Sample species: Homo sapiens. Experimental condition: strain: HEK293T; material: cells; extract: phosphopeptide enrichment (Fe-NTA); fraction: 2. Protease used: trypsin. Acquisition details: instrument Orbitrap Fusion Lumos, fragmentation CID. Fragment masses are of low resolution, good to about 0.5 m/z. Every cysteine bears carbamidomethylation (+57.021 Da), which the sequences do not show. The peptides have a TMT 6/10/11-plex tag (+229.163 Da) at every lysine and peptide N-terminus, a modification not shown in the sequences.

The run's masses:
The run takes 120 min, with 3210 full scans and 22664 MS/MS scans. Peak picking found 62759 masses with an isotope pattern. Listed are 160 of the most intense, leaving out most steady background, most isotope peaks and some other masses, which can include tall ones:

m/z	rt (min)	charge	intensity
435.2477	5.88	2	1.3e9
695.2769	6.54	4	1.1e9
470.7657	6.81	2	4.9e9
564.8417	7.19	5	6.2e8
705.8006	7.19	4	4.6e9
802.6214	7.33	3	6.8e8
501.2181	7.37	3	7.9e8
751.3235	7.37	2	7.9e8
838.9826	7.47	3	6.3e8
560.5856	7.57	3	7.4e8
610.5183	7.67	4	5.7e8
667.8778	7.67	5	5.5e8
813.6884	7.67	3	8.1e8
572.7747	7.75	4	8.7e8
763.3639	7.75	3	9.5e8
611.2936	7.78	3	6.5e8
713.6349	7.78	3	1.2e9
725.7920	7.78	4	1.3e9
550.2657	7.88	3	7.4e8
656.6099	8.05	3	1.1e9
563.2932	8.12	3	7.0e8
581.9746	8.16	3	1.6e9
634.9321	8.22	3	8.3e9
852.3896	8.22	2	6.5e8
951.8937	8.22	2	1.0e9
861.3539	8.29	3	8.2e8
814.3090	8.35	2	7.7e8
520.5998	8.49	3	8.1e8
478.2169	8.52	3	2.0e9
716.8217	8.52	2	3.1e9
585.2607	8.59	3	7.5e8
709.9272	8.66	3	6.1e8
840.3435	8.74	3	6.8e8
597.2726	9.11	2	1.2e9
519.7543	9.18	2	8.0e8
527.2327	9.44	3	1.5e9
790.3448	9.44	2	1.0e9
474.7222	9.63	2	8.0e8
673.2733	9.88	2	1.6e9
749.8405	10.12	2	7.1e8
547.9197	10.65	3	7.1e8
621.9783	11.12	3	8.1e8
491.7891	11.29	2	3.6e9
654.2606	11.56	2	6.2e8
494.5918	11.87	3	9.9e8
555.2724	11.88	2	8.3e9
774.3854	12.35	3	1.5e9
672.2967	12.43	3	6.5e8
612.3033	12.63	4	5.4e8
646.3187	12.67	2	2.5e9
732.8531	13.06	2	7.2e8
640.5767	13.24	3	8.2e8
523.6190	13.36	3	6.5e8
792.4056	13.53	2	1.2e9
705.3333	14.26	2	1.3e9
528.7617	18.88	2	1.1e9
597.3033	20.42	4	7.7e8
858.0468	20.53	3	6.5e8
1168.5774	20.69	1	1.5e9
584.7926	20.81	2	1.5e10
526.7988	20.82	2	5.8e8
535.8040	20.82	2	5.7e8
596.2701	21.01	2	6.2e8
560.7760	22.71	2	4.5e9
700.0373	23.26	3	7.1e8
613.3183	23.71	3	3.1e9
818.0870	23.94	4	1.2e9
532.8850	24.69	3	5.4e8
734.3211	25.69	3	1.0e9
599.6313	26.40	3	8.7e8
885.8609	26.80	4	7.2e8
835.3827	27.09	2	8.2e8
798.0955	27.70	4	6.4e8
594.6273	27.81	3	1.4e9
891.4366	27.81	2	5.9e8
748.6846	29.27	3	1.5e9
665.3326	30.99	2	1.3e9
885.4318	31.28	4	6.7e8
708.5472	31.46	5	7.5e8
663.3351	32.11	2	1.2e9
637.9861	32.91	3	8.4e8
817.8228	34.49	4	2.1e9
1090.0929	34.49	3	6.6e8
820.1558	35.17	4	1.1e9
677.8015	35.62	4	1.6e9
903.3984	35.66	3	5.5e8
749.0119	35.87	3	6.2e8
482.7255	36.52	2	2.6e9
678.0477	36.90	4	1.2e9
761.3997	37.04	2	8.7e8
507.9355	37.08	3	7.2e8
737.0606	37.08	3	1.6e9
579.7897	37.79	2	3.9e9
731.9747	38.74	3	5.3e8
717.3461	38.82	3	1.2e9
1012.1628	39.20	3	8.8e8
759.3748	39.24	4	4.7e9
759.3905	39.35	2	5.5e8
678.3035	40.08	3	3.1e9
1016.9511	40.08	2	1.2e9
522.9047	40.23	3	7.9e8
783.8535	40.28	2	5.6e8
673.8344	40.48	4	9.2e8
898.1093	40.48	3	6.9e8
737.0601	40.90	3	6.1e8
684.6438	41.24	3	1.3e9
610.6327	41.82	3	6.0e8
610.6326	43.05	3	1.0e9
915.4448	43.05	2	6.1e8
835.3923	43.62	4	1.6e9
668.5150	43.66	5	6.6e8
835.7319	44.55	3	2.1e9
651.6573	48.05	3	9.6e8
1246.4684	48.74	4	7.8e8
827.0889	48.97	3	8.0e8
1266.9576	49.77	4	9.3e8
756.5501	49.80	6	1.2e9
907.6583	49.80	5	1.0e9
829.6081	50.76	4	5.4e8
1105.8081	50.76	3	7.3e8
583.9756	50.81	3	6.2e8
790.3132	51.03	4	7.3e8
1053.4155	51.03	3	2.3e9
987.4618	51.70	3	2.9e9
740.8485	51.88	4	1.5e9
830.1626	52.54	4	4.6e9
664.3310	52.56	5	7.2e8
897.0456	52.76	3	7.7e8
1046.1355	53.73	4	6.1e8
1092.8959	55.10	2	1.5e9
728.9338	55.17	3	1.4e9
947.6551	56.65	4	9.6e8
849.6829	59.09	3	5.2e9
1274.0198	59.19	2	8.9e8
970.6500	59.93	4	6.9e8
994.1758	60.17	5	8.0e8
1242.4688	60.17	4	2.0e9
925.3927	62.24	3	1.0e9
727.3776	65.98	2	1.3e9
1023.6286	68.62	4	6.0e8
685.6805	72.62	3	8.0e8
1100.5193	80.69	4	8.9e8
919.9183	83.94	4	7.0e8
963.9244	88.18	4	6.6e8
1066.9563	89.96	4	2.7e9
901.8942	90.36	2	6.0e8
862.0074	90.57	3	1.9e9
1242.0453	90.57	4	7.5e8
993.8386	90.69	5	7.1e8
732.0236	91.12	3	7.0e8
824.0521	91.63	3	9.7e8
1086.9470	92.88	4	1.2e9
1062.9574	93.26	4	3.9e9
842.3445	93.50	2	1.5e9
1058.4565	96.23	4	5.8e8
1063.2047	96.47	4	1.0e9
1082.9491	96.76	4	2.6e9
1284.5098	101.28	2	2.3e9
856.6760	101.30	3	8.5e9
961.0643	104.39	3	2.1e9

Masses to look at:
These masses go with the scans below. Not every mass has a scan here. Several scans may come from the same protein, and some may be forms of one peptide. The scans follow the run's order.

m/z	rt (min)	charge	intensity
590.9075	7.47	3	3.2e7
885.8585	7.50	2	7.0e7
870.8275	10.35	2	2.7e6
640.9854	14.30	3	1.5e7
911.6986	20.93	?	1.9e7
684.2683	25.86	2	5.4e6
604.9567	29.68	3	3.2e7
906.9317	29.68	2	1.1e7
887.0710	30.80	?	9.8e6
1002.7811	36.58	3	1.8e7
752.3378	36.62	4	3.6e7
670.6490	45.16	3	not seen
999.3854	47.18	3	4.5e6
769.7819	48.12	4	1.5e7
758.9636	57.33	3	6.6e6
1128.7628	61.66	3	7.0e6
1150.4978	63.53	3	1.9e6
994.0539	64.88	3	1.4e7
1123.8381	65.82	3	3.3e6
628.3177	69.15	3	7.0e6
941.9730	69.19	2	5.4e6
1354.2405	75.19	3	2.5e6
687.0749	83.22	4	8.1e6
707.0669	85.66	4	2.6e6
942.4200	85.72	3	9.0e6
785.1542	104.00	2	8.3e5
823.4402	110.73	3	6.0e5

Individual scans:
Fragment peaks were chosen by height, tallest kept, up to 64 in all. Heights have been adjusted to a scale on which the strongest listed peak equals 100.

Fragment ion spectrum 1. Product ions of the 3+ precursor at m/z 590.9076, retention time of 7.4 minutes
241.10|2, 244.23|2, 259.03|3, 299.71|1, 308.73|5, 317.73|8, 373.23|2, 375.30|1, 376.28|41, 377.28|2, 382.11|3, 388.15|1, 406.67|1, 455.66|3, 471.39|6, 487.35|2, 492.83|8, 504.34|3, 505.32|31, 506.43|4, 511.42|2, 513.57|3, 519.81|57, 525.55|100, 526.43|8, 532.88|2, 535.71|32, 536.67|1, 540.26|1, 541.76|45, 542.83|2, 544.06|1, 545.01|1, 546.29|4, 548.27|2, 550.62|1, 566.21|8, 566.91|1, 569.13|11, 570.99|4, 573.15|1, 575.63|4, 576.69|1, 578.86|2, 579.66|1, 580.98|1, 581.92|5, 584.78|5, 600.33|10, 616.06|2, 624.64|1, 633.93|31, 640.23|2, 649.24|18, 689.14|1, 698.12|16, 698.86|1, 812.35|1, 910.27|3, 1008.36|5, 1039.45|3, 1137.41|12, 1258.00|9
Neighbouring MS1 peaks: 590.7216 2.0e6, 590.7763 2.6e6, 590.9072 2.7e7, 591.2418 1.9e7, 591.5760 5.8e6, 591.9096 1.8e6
Rank 1: GEES(+79.97)S(+79.97)EEEEK - 0.99
Ions assigned: [(317.73, "y3(2+)"), (376.28, "y1"), (377.28, "y1+i"), (382.11, "y4(2+)"), (455.66, "b6-H3PO4(2+)"), (487.35, "y2-H2O"), (505.32, "y2"), (506.43, "y2+i"), (569.13, "b7(2+)"), (584.78, "b8-H3PO4(2+)"), (633.93, "b8(2+)"), (649.24, "b9-H3PO4(2+)"), (698.12, "b9(2+)"), (910.27, "b6-H3PO4"), (1008.36, "b6"), (1039.45, "b7-H3PO4"), (1137.41, "b7")]

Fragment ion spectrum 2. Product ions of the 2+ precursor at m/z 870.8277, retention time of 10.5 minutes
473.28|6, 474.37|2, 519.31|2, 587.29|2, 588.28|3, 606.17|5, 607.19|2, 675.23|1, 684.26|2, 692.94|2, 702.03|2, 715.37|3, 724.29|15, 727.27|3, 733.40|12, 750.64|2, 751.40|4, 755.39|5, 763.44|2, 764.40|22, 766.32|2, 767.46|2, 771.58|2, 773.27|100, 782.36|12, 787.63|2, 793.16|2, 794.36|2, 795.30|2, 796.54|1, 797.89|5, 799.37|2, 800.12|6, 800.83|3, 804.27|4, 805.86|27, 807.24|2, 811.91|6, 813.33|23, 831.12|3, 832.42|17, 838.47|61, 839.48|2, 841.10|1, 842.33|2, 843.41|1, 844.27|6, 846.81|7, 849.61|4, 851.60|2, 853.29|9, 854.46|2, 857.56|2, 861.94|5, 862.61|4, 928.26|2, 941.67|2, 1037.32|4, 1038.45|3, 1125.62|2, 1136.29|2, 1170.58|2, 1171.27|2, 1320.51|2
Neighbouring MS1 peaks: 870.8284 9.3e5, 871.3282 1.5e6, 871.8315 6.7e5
Rank 1: none found

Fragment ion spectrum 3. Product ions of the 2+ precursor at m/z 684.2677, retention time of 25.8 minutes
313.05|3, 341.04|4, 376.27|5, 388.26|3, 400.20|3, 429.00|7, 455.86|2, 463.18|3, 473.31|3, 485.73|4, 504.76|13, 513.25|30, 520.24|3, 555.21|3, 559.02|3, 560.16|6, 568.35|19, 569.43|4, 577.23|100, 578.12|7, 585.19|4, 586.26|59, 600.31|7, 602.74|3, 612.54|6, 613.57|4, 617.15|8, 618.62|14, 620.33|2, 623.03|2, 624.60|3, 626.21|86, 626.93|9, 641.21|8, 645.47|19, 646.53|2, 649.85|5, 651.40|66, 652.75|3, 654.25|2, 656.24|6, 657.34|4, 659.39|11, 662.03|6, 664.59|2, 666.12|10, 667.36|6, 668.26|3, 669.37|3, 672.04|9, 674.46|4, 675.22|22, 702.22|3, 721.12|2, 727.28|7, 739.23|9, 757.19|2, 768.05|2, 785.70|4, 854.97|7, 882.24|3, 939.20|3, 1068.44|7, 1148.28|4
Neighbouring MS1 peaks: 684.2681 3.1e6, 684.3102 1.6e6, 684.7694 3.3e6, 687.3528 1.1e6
Rank 1: GIISS(+79.97)DGES(+79.97)N - 0.85 / anything else - 0.15
Ions assigned: [(400.20, "b2"), (429.00, "y3"), (513.25, "b3"), (600.31, "b4"), (669.37, "b5-H3PO4"), (675.22, "prec-H2O(2+)"), (739.23, "a5"), (757.19, "y7-H3PO4"), (768.05, "y6"), (882.24, "b6"), (1068.44, "b8")]

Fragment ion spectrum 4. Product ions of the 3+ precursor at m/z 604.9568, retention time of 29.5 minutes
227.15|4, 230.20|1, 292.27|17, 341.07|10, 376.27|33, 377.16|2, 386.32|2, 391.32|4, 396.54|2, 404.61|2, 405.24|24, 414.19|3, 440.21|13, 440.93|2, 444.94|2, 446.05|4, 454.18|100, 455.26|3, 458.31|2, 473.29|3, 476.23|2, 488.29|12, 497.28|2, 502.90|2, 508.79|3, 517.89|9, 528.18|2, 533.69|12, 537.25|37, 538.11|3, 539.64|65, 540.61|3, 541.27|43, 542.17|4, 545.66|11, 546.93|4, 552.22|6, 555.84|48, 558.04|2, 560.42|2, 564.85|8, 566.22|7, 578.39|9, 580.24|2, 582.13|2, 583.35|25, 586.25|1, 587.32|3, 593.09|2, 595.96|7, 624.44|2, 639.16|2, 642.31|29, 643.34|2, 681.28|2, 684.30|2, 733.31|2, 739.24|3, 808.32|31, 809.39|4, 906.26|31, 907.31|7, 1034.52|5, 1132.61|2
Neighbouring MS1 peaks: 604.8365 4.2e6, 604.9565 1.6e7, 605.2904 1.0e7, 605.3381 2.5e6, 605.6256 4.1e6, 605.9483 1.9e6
Rank 1: RQS(+79.97)PEPS(+79.97)PVTLGR - 0.99
Ions assigned: [(292.27, "b3-H3PO4(2+)"), (341.07, "b3(2+) or b4-H3PO4(2+)"), (404.61, "y8-H3PO4(2+)"), (405.24, "y7(2+) or b5-H3PO4(2+)"), (446.05, "y4"), (517.89, "y10-H3PO4(2+) or y9(2+)"), (528.18, "y5-NH3"), (537.25, "b7-H3PO4(2+)"), (583.35, "b3-H3PO4"), (642.31, "y6"), (643.34, "y6+i"), (681.28, "b3"), (906.26, "y8"), (1034.52, "y10-H3PO4"), (1132.61, "y10")]

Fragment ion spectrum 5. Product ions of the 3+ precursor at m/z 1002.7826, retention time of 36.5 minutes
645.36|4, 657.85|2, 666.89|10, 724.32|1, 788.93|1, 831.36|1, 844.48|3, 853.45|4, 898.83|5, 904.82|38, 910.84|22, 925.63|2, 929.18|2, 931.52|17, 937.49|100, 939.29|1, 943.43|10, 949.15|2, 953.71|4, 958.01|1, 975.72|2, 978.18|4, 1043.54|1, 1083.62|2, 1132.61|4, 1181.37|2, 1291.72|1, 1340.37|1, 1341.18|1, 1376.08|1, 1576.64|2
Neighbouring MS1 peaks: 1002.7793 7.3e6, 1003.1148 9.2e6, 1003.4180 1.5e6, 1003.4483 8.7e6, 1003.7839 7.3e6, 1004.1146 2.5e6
Rank 1: RLS(+79.97)GS(+79.97)S(+79.97)EDEEDSGKGEPTAK - 0.80 / anything else - 0.20
Ions assigned: [(645.36, "y4"), (666.89, "b9-H3PO4(2+) or y9(2+)"), (844.48, "y12-H2O(2+)"), (853.45, "y12(2+)"), (910.84, "y13(2+)"), (1132.61, "b16-H3PO4(2+)"), (1576.64, "b11-H3PO4")]

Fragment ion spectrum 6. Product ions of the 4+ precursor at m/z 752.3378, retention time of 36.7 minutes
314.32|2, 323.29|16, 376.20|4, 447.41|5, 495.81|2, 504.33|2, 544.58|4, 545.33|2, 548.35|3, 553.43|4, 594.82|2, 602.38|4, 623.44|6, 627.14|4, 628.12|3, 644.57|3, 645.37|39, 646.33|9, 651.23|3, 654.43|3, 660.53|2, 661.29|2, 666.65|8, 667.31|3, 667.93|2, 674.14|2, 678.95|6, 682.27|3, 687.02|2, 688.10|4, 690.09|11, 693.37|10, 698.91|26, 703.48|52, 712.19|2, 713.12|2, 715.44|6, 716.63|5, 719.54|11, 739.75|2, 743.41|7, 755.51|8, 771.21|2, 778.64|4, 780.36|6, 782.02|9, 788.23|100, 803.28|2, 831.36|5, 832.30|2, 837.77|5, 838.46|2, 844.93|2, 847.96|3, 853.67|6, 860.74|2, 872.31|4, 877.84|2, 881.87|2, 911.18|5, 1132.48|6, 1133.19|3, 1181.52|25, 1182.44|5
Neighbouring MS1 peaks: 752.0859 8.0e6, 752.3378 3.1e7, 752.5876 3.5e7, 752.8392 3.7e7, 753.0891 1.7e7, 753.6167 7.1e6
Rank 1: no confident match

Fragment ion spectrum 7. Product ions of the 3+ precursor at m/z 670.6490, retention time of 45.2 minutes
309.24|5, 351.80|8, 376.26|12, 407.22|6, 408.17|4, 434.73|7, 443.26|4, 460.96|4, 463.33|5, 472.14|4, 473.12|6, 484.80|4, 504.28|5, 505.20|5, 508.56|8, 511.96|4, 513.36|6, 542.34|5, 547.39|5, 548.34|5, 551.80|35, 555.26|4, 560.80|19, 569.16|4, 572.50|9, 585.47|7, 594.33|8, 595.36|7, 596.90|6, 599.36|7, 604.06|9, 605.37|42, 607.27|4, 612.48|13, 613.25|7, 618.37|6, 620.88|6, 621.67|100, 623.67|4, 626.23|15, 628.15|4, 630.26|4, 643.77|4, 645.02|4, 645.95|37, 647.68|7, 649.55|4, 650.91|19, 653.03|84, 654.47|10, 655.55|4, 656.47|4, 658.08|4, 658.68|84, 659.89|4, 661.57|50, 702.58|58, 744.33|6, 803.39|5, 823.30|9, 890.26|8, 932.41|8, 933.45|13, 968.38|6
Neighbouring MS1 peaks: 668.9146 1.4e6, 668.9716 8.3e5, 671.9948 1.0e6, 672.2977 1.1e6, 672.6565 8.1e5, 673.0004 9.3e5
Rank 1: DVS(+79.97)PDPSLSTPGSAGSAR - 0.85 / anything else - 0.15
Ions assigned: [(351.80, "y8(2+)"), (443.26, "y5-H2O"), (513.36, "b3-H3PO4"), (560.80, "b8(2+)"), (604.06, "b9(2+)"), (605.37, "y7"), (645.95, "b10-H2O(2+)"), (654.47, "b11-H3PO4(2+)"), (702.58, "y8"), (803.39, "y9"), (823.30, "b5"), (890.26, "y10")]

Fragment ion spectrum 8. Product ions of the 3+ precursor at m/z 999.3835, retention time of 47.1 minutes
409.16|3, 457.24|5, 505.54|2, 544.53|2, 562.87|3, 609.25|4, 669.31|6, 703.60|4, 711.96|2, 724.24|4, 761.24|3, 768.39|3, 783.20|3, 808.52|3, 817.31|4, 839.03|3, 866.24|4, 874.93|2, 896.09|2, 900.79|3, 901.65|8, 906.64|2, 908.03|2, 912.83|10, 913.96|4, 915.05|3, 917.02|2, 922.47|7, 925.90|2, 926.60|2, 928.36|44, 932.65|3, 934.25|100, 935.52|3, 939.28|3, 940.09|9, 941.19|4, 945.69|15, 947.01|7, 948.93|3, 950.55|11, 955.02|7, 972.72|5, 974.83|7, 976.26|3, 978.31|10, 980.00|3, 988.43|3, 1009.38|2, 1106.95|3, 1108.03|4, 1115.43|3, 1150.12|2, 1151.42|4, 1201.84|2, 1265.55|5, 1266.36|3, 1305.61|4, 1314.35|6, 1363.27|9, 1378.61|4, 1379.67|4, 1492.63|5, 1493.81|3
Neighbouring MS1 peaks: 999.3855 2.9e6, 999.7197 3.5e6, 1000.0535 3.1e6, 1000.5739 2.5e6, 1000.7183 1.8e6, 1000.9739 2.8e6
Rank 1: INPDNYGM(+15.99)DLNS(+79.97)DDS(+79.97)TDDEAHPR - 0.80 / INPDNYGM(+15.99)DLNS(+79.97)DDST(+79.97)DDEAHPR - 0.20
The fragments leave the site open.
Ions assigned under the best match: [(409.16, "y3"), (457.24, "b2"), (562.87, "y10-H3PO4(2+)"), (609.25, "y5"), (724.24, "y6"), (817.31, "y14-H3PO4(2+)"), (866.24, "y14(2+)"), (874.93, "y15-H3PO4(2+)"), (928.36, "b6-H2O"), (945.69, "b14(2+)"), (980.00, "b15-H3PO4(2+)"), (1009.38, "y9-H3PO4"), (1115.43, "y19-H3PO4(2+)"), (1265.55, "b9"), (1266.36, "b9+i"), (1363.27, "b21(2+)"), (1378.61, "b10"), (1379.67, "b10+i"), (1492.63, "b11"), (1493.81, "b11+i")]

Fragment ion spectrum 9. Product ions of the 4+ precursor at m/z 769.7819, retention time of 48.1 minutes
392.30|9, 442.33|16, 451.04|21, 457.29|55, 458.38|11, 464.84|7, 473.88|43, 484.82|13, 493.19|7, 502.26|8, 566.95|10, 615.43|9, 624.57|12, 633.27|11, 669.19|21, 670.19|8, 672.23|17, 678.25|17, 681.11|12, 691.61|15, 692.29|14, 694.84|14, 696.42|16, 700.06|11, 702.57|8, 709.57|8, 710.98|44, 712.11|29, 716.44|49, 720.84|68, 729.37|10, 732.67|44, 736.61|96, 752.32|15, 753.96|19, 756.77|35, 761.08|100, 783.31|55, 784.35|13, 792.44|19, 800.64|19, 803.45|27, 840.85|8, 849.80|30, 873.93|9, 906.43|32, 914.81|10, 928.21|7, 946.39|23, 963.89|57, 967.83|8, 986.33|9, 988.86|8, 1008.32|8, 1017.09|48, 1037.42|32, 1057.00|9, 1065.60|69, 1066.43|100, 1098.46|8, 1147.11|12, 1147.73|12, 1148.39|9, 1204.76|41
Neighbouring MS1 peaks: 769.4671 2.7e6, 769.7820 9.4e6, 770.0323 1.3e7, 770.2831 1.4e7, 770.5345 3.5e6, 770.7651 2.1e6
Rank 1: no peptide assigned

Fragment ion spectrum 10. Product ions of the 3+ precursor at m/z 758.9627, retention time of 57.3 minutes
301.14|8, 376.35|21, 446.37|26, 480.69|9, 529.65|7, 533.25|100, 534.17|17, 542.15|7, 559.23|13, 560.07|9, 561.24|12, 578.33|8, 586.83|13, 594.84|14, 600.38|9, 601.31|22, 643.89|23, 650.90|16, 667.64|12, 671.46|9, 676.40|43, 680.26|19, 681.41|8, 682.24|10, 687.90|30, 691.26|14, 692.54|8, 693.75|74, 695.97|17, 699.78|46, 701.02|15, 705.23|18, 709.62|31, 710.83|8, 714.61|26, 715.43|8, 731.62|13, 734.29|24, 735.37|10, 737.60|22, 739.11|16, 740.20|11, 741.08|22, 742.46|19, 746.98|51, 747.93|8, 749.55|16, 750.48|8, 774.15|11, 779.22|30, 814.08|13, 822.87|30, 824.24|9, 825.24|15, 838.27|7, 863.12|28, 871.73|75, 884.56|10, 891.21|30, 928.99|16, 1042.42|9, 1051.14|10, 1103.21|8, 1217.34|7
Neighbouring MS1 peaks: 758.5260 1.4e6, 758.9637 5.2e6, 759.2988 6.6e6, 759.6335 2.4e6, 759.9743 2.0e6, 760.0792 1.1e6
Rank 1: S(+79.97)ANNT(+79.97)PENS(+79.97)PNFPNFR - 0.85 / anything else - 0.15
Ions assigned: [(446.37, "y7(2+)"), (480.69, "y8-H3PO4(2+)"), (529.65, "y8(2+)"), (533.25, "y4"), (534.17, "y4+i"), (586.83, "y9(2+)"), (643.89, "b9-H3PO4(2+)"), (650.90, "y11-H3PO4(2+) or y10(2+)"), (680.26, "y5"), (681.41, "y5+i"), (692.54, "b9(2+) or b10-H3PO4(2+)"), (695.97, "b4"), (699.78, "y11(2+)"), (741.08, "b10(2+) or y12-H3PO4(2+)"), (779.22, "b5-H3PO4"), (822.87, "b12-H3PO4(2+)"), (838.27, "y13-H2O(2+)"), (871.73, "b12(2+)"), (891.21, "y7"), (1051.14, "b15(2+)"), (1103.21, "b7"), (1217.34, "b8")]

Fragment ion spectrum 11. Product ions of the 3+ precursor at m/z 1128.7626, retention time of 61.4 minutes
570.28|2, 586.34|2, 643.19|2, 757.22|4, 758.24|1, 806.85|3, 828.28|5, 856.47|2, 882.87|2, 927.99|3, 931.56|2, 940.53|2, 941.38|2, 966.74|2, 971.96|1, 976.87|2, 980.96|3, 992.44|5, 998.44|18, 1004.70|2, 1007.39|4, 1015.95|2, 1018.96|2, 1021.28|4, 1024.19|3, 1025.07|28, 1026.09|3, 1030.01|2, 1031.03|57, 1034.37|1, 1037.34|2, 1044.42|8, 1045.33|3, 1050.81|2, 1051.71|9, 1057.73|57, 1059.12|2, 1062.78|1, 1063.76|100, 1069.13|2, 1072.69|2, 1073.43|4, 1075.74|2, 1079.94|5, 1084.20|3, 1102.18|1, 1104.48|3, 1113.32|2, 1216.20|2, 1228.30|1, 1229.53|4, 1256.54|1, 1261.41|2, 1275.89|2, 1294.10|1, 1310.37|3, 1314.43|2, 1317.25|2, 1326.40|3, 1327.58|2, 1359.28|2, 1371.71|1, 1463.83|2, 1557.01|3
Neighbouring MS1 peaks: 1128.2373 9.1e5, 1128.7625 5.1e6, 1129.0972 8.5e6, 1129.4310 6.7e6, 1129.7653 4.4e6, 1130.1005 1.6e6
Rank 1: LGS(+79.97)TS(+79.97)GEES(+79.97)DLEREVS(+79.97)DSEAGGGPQGER - 0.40 / LGST(+79.97)S(+79.97)GEES(+79.97)DLEREVS(+79.97)DSEAGGGPQGER - 0.20 / LGS(+79.97)TS(+79.97)GEES(+79.97)DLEREVSDS(+79.97)EAGGGPQGER - 0.20 / LGST(+79.97)S(+79.97)GEES(+79.97)DLEREVSDS(+79.97)EAGGGPQGER - 0.10
The fragments leave the site open.
Ions assigned under the best match: [(570.28, "b4-H3PO4"), (643.19, "y6"), (757.22, "y8"), (758.24, "y8+i"), (806.85, "y16-H3PO4(2+)"), (828.28, "y9"), (927.99, "y18-H3PO4(2+)"), (931.56, "b14-H3PO4(2+)"), (980.96, "b15-H3PO4(2+)"), (1021.28, "b7"), (1044.42, "y11"), (1045.33, "y11+i"), (1104.48, "b16-H2O(2+)"), (1314.43, "b20(2+)"), (1317.25, "b9"), (1326.40, "y13"), (1557.01, "b27-H3PO4(2+)")]

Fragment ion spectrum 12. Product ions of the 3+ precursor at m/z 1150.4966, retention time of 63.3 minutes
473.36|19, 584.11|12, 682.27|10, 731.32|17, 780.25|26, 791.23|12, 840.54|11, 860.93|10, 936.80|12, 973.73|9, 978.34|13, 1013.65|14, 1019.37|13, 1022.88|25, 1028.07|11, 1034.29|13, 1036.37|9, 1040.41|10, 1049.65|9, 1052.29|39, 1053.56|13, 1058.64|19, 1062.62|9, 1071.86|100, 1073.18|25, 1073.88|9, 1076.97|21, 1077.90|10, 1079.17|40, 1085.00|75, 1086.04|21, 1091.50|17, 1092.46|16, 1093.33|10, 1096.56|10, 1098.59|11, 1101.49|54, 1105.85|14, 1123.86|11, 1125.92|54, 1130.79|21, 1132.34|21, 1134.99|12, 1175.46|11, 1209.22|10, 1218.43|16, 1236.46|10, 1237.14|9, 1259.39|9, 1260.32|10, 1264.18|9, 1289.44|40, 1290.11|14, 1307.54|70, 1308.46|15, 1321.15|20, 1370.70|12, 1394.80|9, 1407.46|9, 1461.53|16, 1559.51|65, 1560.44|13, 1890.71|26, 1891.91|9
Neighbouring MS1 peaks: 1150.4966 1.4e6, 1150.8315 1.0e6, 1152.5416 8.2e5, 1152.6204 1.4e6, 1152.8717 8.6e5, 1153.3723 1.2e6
Rank 1: TLS(+79.97)PTPASATAPTSQGIPT(+79.97)S(+79.97)DEES(+79.97)TPK - 0.40 / T(+79.97)LSPTPASATAPTSQGIPTS(+79.97)DEES(+79.97)T(+79.97)PK - 0.20 / T(+79.97)LSPTPASATAPTSQGIPT(+79.97)SDEES(+79.97)T(+79.97)PK - 0.15 / TLSPT(+79.97)PASATAPTSQGIPT(+79.97)S(+79.97)DEES(+79.97)TPK - 0.10 / anything else - 0.15
The fragments leave the site open.
Ions assigned under the best match: [(473.36, "y2"), (780.25, "y10(2+)"), (840.54, "b16-H3PO4(2+)"), (860.93, "b15(2+)"), (1036.37, "b19-H3PO4(2+) or a8"), (1058.64, "y17-H3PO4(2+)"), (1071.86, "y16(2+)"), (1085.00, "b19(2+)"), (1098.59, "y17-H2O(2+)"), (1236.46, "b10"), (1237.14, "y20(2+)"), (1289.44, "b11-H2O"), (1307.54, "b11"), (1308.46, "b11+i"), (1321.15, "y22(2+)"), (1461.53, "y10-H3PO4"), (1559.51, "y10"), (1560.44, "y10+i"), (1890.71, "b17")]

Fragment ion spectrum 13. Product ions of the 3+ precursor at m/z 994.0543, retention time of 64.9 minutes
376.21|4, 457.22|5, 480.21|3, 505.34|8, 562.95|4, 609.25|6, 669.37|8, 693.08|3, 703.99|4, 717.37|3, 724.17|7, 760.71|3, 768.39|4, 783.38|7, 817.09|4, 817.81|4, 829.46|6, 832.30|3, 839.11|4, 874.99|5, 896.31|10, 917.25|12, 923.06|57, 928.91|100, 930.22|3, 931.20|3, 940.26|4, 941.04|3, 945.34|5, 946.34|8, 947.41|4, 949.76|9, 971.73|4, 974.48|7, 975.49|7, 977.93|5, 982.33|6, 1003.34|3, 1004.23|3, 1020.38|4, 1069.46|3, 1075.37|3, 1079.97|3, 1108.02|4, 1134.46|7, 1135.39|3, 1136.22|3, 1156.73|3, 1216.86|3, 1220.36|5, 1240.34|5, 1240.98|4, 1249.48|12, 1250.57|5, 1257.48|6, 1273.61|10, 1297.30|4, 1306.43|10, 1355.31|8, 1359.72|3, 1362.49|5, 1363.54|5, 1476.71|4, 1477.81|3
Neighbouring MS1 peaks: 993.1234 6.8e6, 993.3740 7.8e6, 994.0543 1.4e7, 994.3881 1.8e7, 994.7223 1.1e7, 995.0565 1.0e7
Rank 1: INPDNYGMDLNS(+79.97)DDS(+79.97)TDDEAHPR - 0.60 / INPDNYGMDLNS(+79.97)DDST(+79.97)DDEAHPR - 0.35
The fragments leave the site open.
Ions assigned under the best match: [(457.22, "b2"), (480.21, "y4"), (505.34, "y9-H3PO4(2+)"), (609.25, "y5"), (724.17, "y6"), (760.71, "y13-H3PO4(2+)"), (783.38, "b5"), (874.99, "y15-H3PO4(2+)"), (946.34, "b6"), (947.41, "b6+i"), (1003.34, "b7"), (1079.97, "b17-H3PO4(2+)"), (1134.46, "b8"), (1135.39, "b8+i"), (1249.48, "b9"), (1250.57, "b9+i"), (1306.43, "b21-H3PO4(2+)"), (1362.49, "b10"), (1363.54, "b10+i"), (1476.71, "b11"), (1477.81, "b11+i")]

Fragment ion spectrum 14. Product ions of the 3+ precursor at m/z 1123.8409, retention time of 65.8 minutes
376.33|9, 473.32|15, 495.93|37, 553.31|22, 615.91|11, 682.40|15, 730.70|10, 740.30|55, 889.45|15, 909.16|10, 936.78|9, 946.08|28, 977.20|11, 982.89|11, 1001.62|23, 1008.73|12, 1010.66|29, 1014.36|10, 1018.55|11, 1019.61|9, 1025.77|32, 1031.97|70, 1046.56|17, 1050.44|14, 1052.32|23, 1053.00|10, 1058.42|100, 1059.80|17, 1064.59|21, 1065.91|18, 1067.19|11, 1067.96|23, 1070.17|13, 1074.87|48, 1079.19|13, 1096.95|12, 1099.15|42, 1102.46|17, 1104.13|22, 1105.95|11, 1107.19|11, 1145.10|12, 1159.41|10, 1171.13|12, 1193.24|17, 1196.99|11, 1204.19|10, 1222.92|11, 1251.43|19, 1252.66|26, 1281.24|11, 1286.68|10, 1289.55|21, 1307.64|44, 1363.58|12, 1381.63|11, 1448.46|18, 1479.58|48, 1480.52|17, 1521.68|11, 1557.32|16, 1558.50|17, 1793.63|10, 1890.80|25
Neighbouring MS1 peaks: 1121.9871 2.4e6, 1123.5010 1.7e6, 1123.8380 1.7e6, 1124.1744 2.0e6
Rank 1: TLS(+79.97)PTPASATAPTSQGIPTS(+79.97)DEES(+79.97)TPK - 0.45 / TLSPT(+79.97)PASATAPTSQGIPTS(+79.97)DEES(+79.97)TPK - 0.25 / T(+79.97)LSPTPASATAPTSQGIPTSDEES(+79.97)T(+79.97)PK - 0.15 / anything else - 0.15
The fragments leave the site open.
Ions assigned under the best match: [(376.33, "y1"), (473.32, "y2"), (740.30, "y10(2+)"), (889.45, "y13(2+) or b16(2+)"), (946.08, "b17(2+)"), (1018.55, "y17-H3PO4(2+)"), (1031.97, "y16(2+)"), (1046.56, "b8-H2O"), (1058.42, "y17-H2O(2+)"), (1064.59, "b8"), (1067.96, "y17(2+)"), (1196.99, "y20(2+)"), (1281.24, "y22(2+) or y8"), (1289.55, "b11-H2O"), (1307.64, "b11"), (1381.63, "y10-H3PO4"), (1479.58, "y10"), (1480.52, "y10+i"), (1890.80, "b17")]

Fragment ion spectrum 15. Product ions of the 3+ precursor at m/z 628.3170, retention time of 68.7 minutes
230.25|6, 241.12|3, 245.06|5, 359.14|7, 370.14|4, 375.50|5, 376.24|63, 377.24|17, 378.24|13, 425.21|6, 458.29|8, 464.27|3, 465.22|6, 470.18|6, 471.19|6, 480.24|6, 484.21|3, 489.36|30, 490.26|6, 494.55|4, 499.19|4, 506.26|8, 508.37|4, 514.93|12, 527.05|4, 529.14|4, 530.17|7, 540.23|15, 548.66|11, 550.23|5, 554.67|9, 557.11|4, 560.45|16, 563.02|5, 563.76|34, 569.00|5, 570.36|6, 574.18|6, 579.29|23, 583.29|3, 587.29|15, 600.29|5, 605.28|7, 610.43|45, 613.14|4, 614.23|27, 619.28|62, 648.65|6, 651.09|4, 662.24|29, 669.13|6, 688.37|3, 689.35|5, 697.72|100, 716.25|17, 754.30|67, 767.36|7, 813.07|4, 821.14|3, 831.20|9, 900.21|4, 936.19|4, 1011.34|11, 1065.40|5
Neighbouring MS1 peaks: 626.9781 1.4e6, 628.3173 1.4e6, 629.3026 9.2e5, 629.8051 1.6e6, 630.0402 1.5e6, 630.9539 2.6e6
Rank 1: EPLT(+79.97)ADEEEALK - 0.99
Ions assigned: [(376.24, "y1"), (377.24, "y1+i"), (484.21, "b7-H3PO4(2+)"), (489.36, "y2"), (490.26, "y2+i"), (548.66, "b8-H3PO4(2+)"), (560.45, "y3"), (662.24, "b9(2+)"), (697.72, "b10(2+)"), (754.30, "b11(2+)"), (1065.40, "b7")]

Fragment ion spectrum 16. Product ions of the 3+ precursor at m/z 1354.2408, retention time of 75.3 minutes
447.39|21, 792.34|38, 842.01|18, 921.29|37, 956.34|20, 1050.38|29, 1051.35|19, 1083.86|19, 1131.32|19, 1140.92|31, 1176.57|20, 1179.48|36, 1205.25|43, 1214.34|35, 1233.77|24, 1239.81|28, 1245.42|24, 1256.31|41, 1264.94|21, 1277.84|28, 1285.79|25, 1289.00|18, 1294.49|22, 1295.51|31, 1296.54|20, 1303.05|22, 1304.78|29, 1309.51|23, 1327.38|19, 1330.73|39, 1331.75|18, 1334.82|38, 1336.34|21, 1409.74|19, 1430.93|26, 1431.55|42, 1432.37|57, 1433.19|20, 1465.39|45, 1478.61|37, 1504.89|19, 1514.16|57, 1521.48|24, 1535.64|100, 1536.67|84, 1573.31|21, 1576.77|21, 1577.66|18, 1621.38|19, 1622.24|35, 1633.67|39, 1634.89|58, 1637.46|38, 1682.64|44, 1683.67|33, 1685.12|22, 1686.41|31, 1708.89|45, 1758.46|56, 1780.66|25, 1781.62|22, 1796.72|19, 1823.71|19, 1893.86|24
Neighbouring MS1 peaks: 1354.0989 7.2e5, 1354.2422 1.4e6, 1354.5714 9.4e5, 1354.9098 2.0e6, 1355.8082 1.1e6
Rank 1: DTTGSGATDSKDDDDIDLFGS(+79.97)DDEEESEEAK - 0.75 / anything else - 0.25
Ions assigned: [(447.39, "y2"), (792.34, "y5"), (842.01, "y13-H3PO4(2+)"), (921.29, "y6"), (1050.38, "y7"), (1051.35, "y7+i"), (1140.92, "b18(2+)"), (1176.57, "y18(2+)"), (1179.48, "y8"), (1214.34, "b19(2+)"), (1239.81, "y30(3+)"), (1277.84, "b21-H3PO4(2+)"), (1294.49, "y9"), (1409.74, "y10"), (1478.61, "y11-H3PO4"), (1521.48, "b25-H3PO4(2+)"), (1535.64, "y12-H3PO4"), (1536.67, "y12-H3PO4+i"), (1576.77, "b12-H2O or y11"), (1621.38, "y24(2+)"), (1633.67, "y12"), (1634.89, "b26(2+)"), (1682.64, "y13-H3PO4"), (1683.67, "y13-H3PO4+i"), (1708.89, "y28-H3PO4(2+)"), (1780.66, "y13"), (1781.62, "y13+i"), (1796.72, "a14"), (1893.86, "y14")]

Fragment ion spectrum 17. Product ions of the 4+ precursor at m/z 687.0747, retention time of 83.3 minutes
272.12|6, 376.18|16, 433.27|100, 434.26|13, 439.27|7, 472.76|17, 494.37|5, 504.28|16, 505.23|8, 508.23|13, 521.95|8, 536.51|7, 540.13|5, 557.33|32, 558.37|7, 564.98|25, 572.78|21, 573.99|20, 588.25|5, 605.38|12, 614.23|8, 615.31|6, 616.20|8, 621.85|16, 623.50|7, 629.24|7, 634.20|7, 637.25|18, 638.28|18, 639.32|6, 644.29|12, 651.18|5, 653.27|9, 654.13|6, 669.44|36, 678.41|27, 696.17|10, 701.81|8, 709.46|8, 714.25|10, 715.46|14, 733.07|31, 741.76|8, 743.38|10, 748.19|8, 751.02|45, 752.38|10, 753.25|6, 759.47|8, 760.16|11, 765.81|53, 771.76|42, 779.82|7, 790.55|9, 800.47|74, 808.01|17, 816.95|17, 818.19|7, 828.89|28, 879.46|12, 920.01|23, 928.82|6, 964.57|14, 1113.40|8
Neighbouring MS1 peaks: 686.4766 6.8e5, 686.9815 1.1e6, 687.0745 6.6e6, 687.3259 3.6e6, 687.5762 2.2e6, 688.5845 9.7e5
Rank 1: GDS(+79.97)EEASGAEEEVGTVAAAATAGK - 0.70 / GDSEEAS(+79.97)GAEEEVGTVAAAATAGK - 0.20
The fragments leave the site open.
Ions assigned under the best match: [(376.18, "y1"), (433.27, "y2"), (434.26, "y2+i"), (504.28, "y3"), (557.33, "b9(2+)"), (588.25, "y4-NH3"), (605.38, "y4"), (621.85, "b10(2+)"), (623.50, "y12(2+)"), (701.81, "b12-H3PO4(2+)"), (741.76, "b12-H2O(2+)"), (743.38, "y14-H2O(2+)"), (751.02, "b12(2+)"), (752.38, "y14(2+)"), (779.82, "b14-H3PO4(2+)"), (800.47, "b13(2+)"), (808.01, "y15-H2O(2+)"), (816.95, "y15(2+)"), (828.89, "b14(2+)"), (879.46, "b15(2+)"), (920.01, "b16-H2O(2+)"), (928.82, "b16(2+)"), (964.57, "b17(2+)"), (1113.40, "b9")]

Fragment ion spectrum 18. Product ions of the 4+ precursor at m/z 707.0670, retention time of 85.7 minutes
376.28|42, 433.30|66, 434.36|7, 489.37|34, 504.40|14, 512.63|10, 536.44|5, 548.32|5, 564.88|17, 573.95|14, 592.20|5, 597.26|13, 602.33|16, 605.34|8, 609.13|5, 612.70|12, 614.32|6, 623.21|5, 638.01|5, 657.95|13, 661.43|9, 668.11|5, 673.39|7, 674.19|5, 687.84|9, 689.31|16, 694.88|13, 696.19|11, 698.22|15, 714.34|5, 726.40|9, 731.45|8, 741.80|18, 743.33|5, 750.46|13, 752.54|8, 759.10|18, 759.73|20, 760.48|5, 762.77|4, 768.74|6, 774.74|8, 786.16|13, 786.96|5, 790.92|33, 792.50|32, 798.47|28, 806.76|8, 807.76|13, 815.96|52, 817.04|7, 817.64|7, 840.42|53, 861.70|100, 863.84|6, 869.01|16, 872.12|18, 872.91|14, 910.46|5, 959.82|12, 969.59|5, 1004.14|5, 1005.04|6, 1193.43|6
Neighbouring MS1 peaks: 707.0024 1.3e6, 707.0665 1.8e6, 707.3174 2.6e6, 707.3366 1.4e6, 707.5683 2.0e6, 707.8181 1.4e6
Rank 1: GDS(+79.97)EEAS(+79.97)GAEEEVGTVAAAATAGK - 0.90
Ions assigned: [(376.28, "y1"), (433.30, "y2"), (434.36, "y2+i"), (504.40, "y3"), (573.95, "y11(2+)"), (605.34, "y4"), (687.84, "y13(2+)"), (698.22, "b4"), (726.40, "b11(2+)"), (741.80, "b12-H3PO4(2+)"), (752.54, "y14(2+)"), (790.92, "b12(2+)"), (840.42, "b13(2+)"), (869.01, "b14(2+)"), (872.12, "y17-H2O(2+)"), (910.46, "b15-H2O(2+)"), (959.82, "b16-H2O(2+)"), (1193.43, "b9")]

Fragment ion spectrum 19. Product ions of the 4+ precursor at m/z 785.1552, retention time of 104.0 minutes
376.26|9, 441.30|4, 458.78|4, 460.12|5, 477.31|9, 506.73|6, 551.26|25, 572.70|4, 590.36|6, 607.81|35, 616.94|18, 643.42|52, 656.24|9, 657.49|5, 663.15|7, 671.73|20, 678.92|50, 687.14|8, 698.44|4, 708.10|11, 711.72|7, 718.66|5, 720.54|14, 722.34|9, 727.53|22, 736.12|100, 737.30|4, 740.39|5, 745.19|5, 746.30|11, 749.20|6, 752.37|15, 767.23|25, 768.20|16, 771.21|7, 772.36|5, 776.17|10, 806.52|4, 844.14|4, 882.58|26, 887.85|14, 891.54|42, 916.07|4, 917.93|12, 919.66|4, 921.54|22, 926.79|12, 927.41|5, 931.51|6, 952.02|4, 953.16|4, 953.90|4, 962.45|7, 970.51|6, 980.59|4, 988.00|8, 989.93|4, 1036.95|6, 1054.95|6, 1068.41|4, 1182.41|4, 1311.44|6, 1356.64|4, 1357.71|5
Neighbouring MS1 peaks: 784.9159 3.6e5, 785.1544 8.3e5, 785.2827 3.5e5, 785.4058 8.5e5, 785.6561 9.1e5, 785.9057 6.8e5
Rank 1: AAAAAAAATMALAAPSS(+79.97)PTPESPTMLTK - 0.65 / AAAAAAAATMALAAPSSPT(+79.97)PESPTMLTK - 0.15 / AAAAAAAATMALAAPS(+79.97)SPTPESPTMLTK - 0.05
The fragments leave the site open.
Ions assigned under the best match: [(376.26, "y1"), (477.31, "y2"), (551.26, "b11(2+)"), (590.36, "y3"), (607.81, "b12(2+)"), (616.94, "y9(2+)"), (643.42, "b13(2+)"), (656.24, "b6"), (678.92, "b14(2+)"), (727.53, "b15(2+) or b7"), (882.58, "y14-H2O(2+) or b9-NH3"), (891.54, "y14(2+)"), (917.93, "y15-H2O(2+)"), (919.66, "y6"), (926.79, "y15(2+)"), (962.45, "y16(2+)"), (1356.64, "b14")]

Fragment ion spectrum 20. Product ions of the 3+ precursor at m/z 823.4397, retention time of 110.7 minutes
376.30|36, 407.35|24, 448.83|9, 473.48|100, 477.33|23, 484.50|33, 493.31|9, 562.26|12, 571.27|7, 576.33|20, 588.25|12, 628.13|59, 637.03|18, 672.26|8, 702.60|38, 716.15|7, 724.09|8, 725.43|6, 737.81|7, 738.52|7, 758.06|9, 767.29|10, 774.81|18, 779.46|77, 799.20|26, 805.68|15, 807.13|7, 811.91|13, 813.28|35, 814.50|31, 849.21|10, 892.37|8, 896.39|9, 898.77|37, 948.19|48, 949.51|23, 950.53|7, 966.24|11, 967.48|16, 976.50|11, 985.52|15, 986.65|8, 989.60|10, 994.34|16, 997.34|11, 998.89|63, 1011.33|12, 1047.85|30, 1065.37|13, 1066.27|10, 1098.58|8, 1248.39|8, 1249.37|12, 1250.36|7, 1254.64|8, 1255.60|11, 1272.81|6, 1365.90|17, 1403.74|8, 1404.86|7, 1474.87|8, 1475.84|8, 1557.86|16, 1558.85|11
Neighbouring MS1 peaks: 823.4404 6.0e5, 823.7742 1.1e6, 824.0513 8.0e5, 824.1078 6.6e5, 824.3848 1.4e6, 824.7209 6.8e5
Rank 1: ILESITVSSLMAT(+79.97)PQDPK - 0.99
Ions assigned: [(376.30, "y1"), (407.35, "y5(2+)"), (448.83, "y6-H3PO4(2+)"), (473.48, "y2"), (588.25, "y3"), (628.13, "b10-H2O(2+)"), (637.03, "b10(2+)"), (672.26, "b4"), (702.60, "b11(2+)"), (716.15, "y4"), (737.81, "b12(2+)"), (767.29, "b5-H2O"), (779.46, "b13-H3PO4(2+)"), (813.28, "y5"), (892.37, "b15-H3PO4(2+)"), (896.39, "y6-H3PO4"), (898.77, "y14(2+)"), (949.51, "b16-H3PO4(2+)"), (967.48, "y7-H3PO4 or b7-H2O"), (985.52, "b7"), (986.65, "b7+i"), (989.60, "b16-H2O(2+)"), (994.34, "y6"), (998.89, "b16(2+)"), (1065.37, "y7"), (1066.27, "y7+i"), (1098.58, "y8-H3PO4"), (1254.64, "b10-H2O"), (1272.81, "b10"), (1403.74, "b11"), (1404.86, "b11+i"), (1474.87, "b12"), (1475.84, "b12+i"), (1557.86, "b13-H3PO4"), (1558.85, "b13-H3PO4+i")]

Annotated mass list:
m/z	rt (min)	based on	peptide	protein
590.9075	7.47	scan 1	GEES(+79.97)S(+79.97)EEEEK	HIRIP3
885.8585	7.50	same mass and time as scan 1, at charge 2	GEES(+79.97)S(+79.97)EEEEK	HIRIP3
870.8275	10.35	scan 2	unknown	-
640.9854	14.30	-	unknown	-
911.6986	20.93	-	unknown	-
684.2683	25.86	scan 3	GIISS(+79.97)DGES(+79.97)N	HIRIP3
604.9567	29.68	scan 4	RQS(+79.97)PEPS(+79.97)PVTLGR	BAZ1A
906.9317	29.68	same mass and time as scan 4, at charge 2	RQS(+79.97)PEPS(+79.97)PVTLGR	BAZ1A
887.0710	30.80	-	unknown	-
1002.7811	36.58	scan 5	RLS(+79.97)GS(+79.97)S(+79.97)EDEEDSGKGEPTAK (uncertain)	HIRIP3, if the peptide is right
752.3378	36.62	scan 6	unknown	-
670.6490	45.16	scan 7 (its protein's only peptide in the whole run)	DVS(+79.97)PDPSLSTPGSAGSAR	GATA3 (rests on one peptide)
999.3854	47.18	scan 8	INPDNYGM(+15.99)DLNS(+79.97)DDS(+79.97)TDDEAHPR (site uncertain)	INCENP
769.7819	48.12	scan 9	unknown	-
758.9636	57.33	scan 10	S(+79.97)ANNT(+79.97)PENS(+79.97)PNFPNFR	BAZ1A
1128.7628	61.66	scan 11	LGS(+79.97)TS(+79.97)GEES(+79.97)DLEREVS(+79.97)DSEAGGGPQGER (site uncertain)	HIRIP3
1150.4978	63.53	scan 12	TLS(+79.97)PTPASATAPTSQGIPT(+79.97)S(+79.97)DEES(+79.97)TPK (site uncertain)	INCENP
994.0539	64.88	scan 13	INPDNYGMDLNS(+79.97)DDS(+79.97)TDDEAHPR (site uncertain)	INCENP
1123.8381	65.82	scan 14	TLS(+79.97)PTPASATAPTSQGIPTS(+79.97)DEES(+79.97)TPK (site uncertain)	INCENP
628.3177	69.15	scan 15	EPLT(+79.97)ADEEEALK	BAZ1A
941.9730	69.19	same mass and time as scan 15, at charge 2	EPLT(+79.97)ADEEEALK	BAZ1A
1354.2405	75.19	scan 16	DTTGSGATDSKDDDDIDLFGS(+79.97)DDEEESEEAK (uncertain)	EEF1B2, if the peptide is right
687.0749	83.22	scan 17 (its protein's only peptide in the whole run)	GDS(+79.97)EEASGAEEEVGTVAAAATAGK (site uncertain)	SALL2 (rests on one peptide)
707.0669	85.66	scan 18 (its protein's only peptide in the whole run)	GDS(+79.97)EEAS(+79.97)GAEEEVGTVAAAATAGK	SALL2 (rests on one peptide)
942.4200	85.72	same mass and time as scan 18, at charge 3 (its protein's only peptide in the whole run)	GDS(+79.97)EEAS(+79.97)GAEEEVGTVAAAATAGK	SALL2 (rests on one peptide)
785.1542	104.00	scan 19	AAAAAAAATMALAAPSS(+79.97)PTPESPTMLTK (site uncertain)	INCENP
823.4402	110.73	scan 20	ILESITVSSLMAT(+79.97)PQDPK	INCENP

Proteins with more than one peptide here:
- Scans 1, 3 and 11: 3 peptides of HIRA-interacting protein 3 (HIRIP3, Q9BW71). These scans cover residues 156-165, 355-382 and 547-556 of its 556 residues. Scan 5 may belong here too.
- Scans 4, 10 and 15: 3 peptides of Bromodomain adjacent to zinc finger domain protein 1A (BAZ1A, Q9NRL2). These scans cover residues 768-779, 1363-1378 and 1411-1423 of its 1556 residues.
- Scans 8, 12, 13, 14, 19 and 20: 4 peptides of Inner centromere protein (INCENP, Q9NQS7). These scans cover residues 127-154, 195-221, 227-244 and 817-839 of its 918 residues.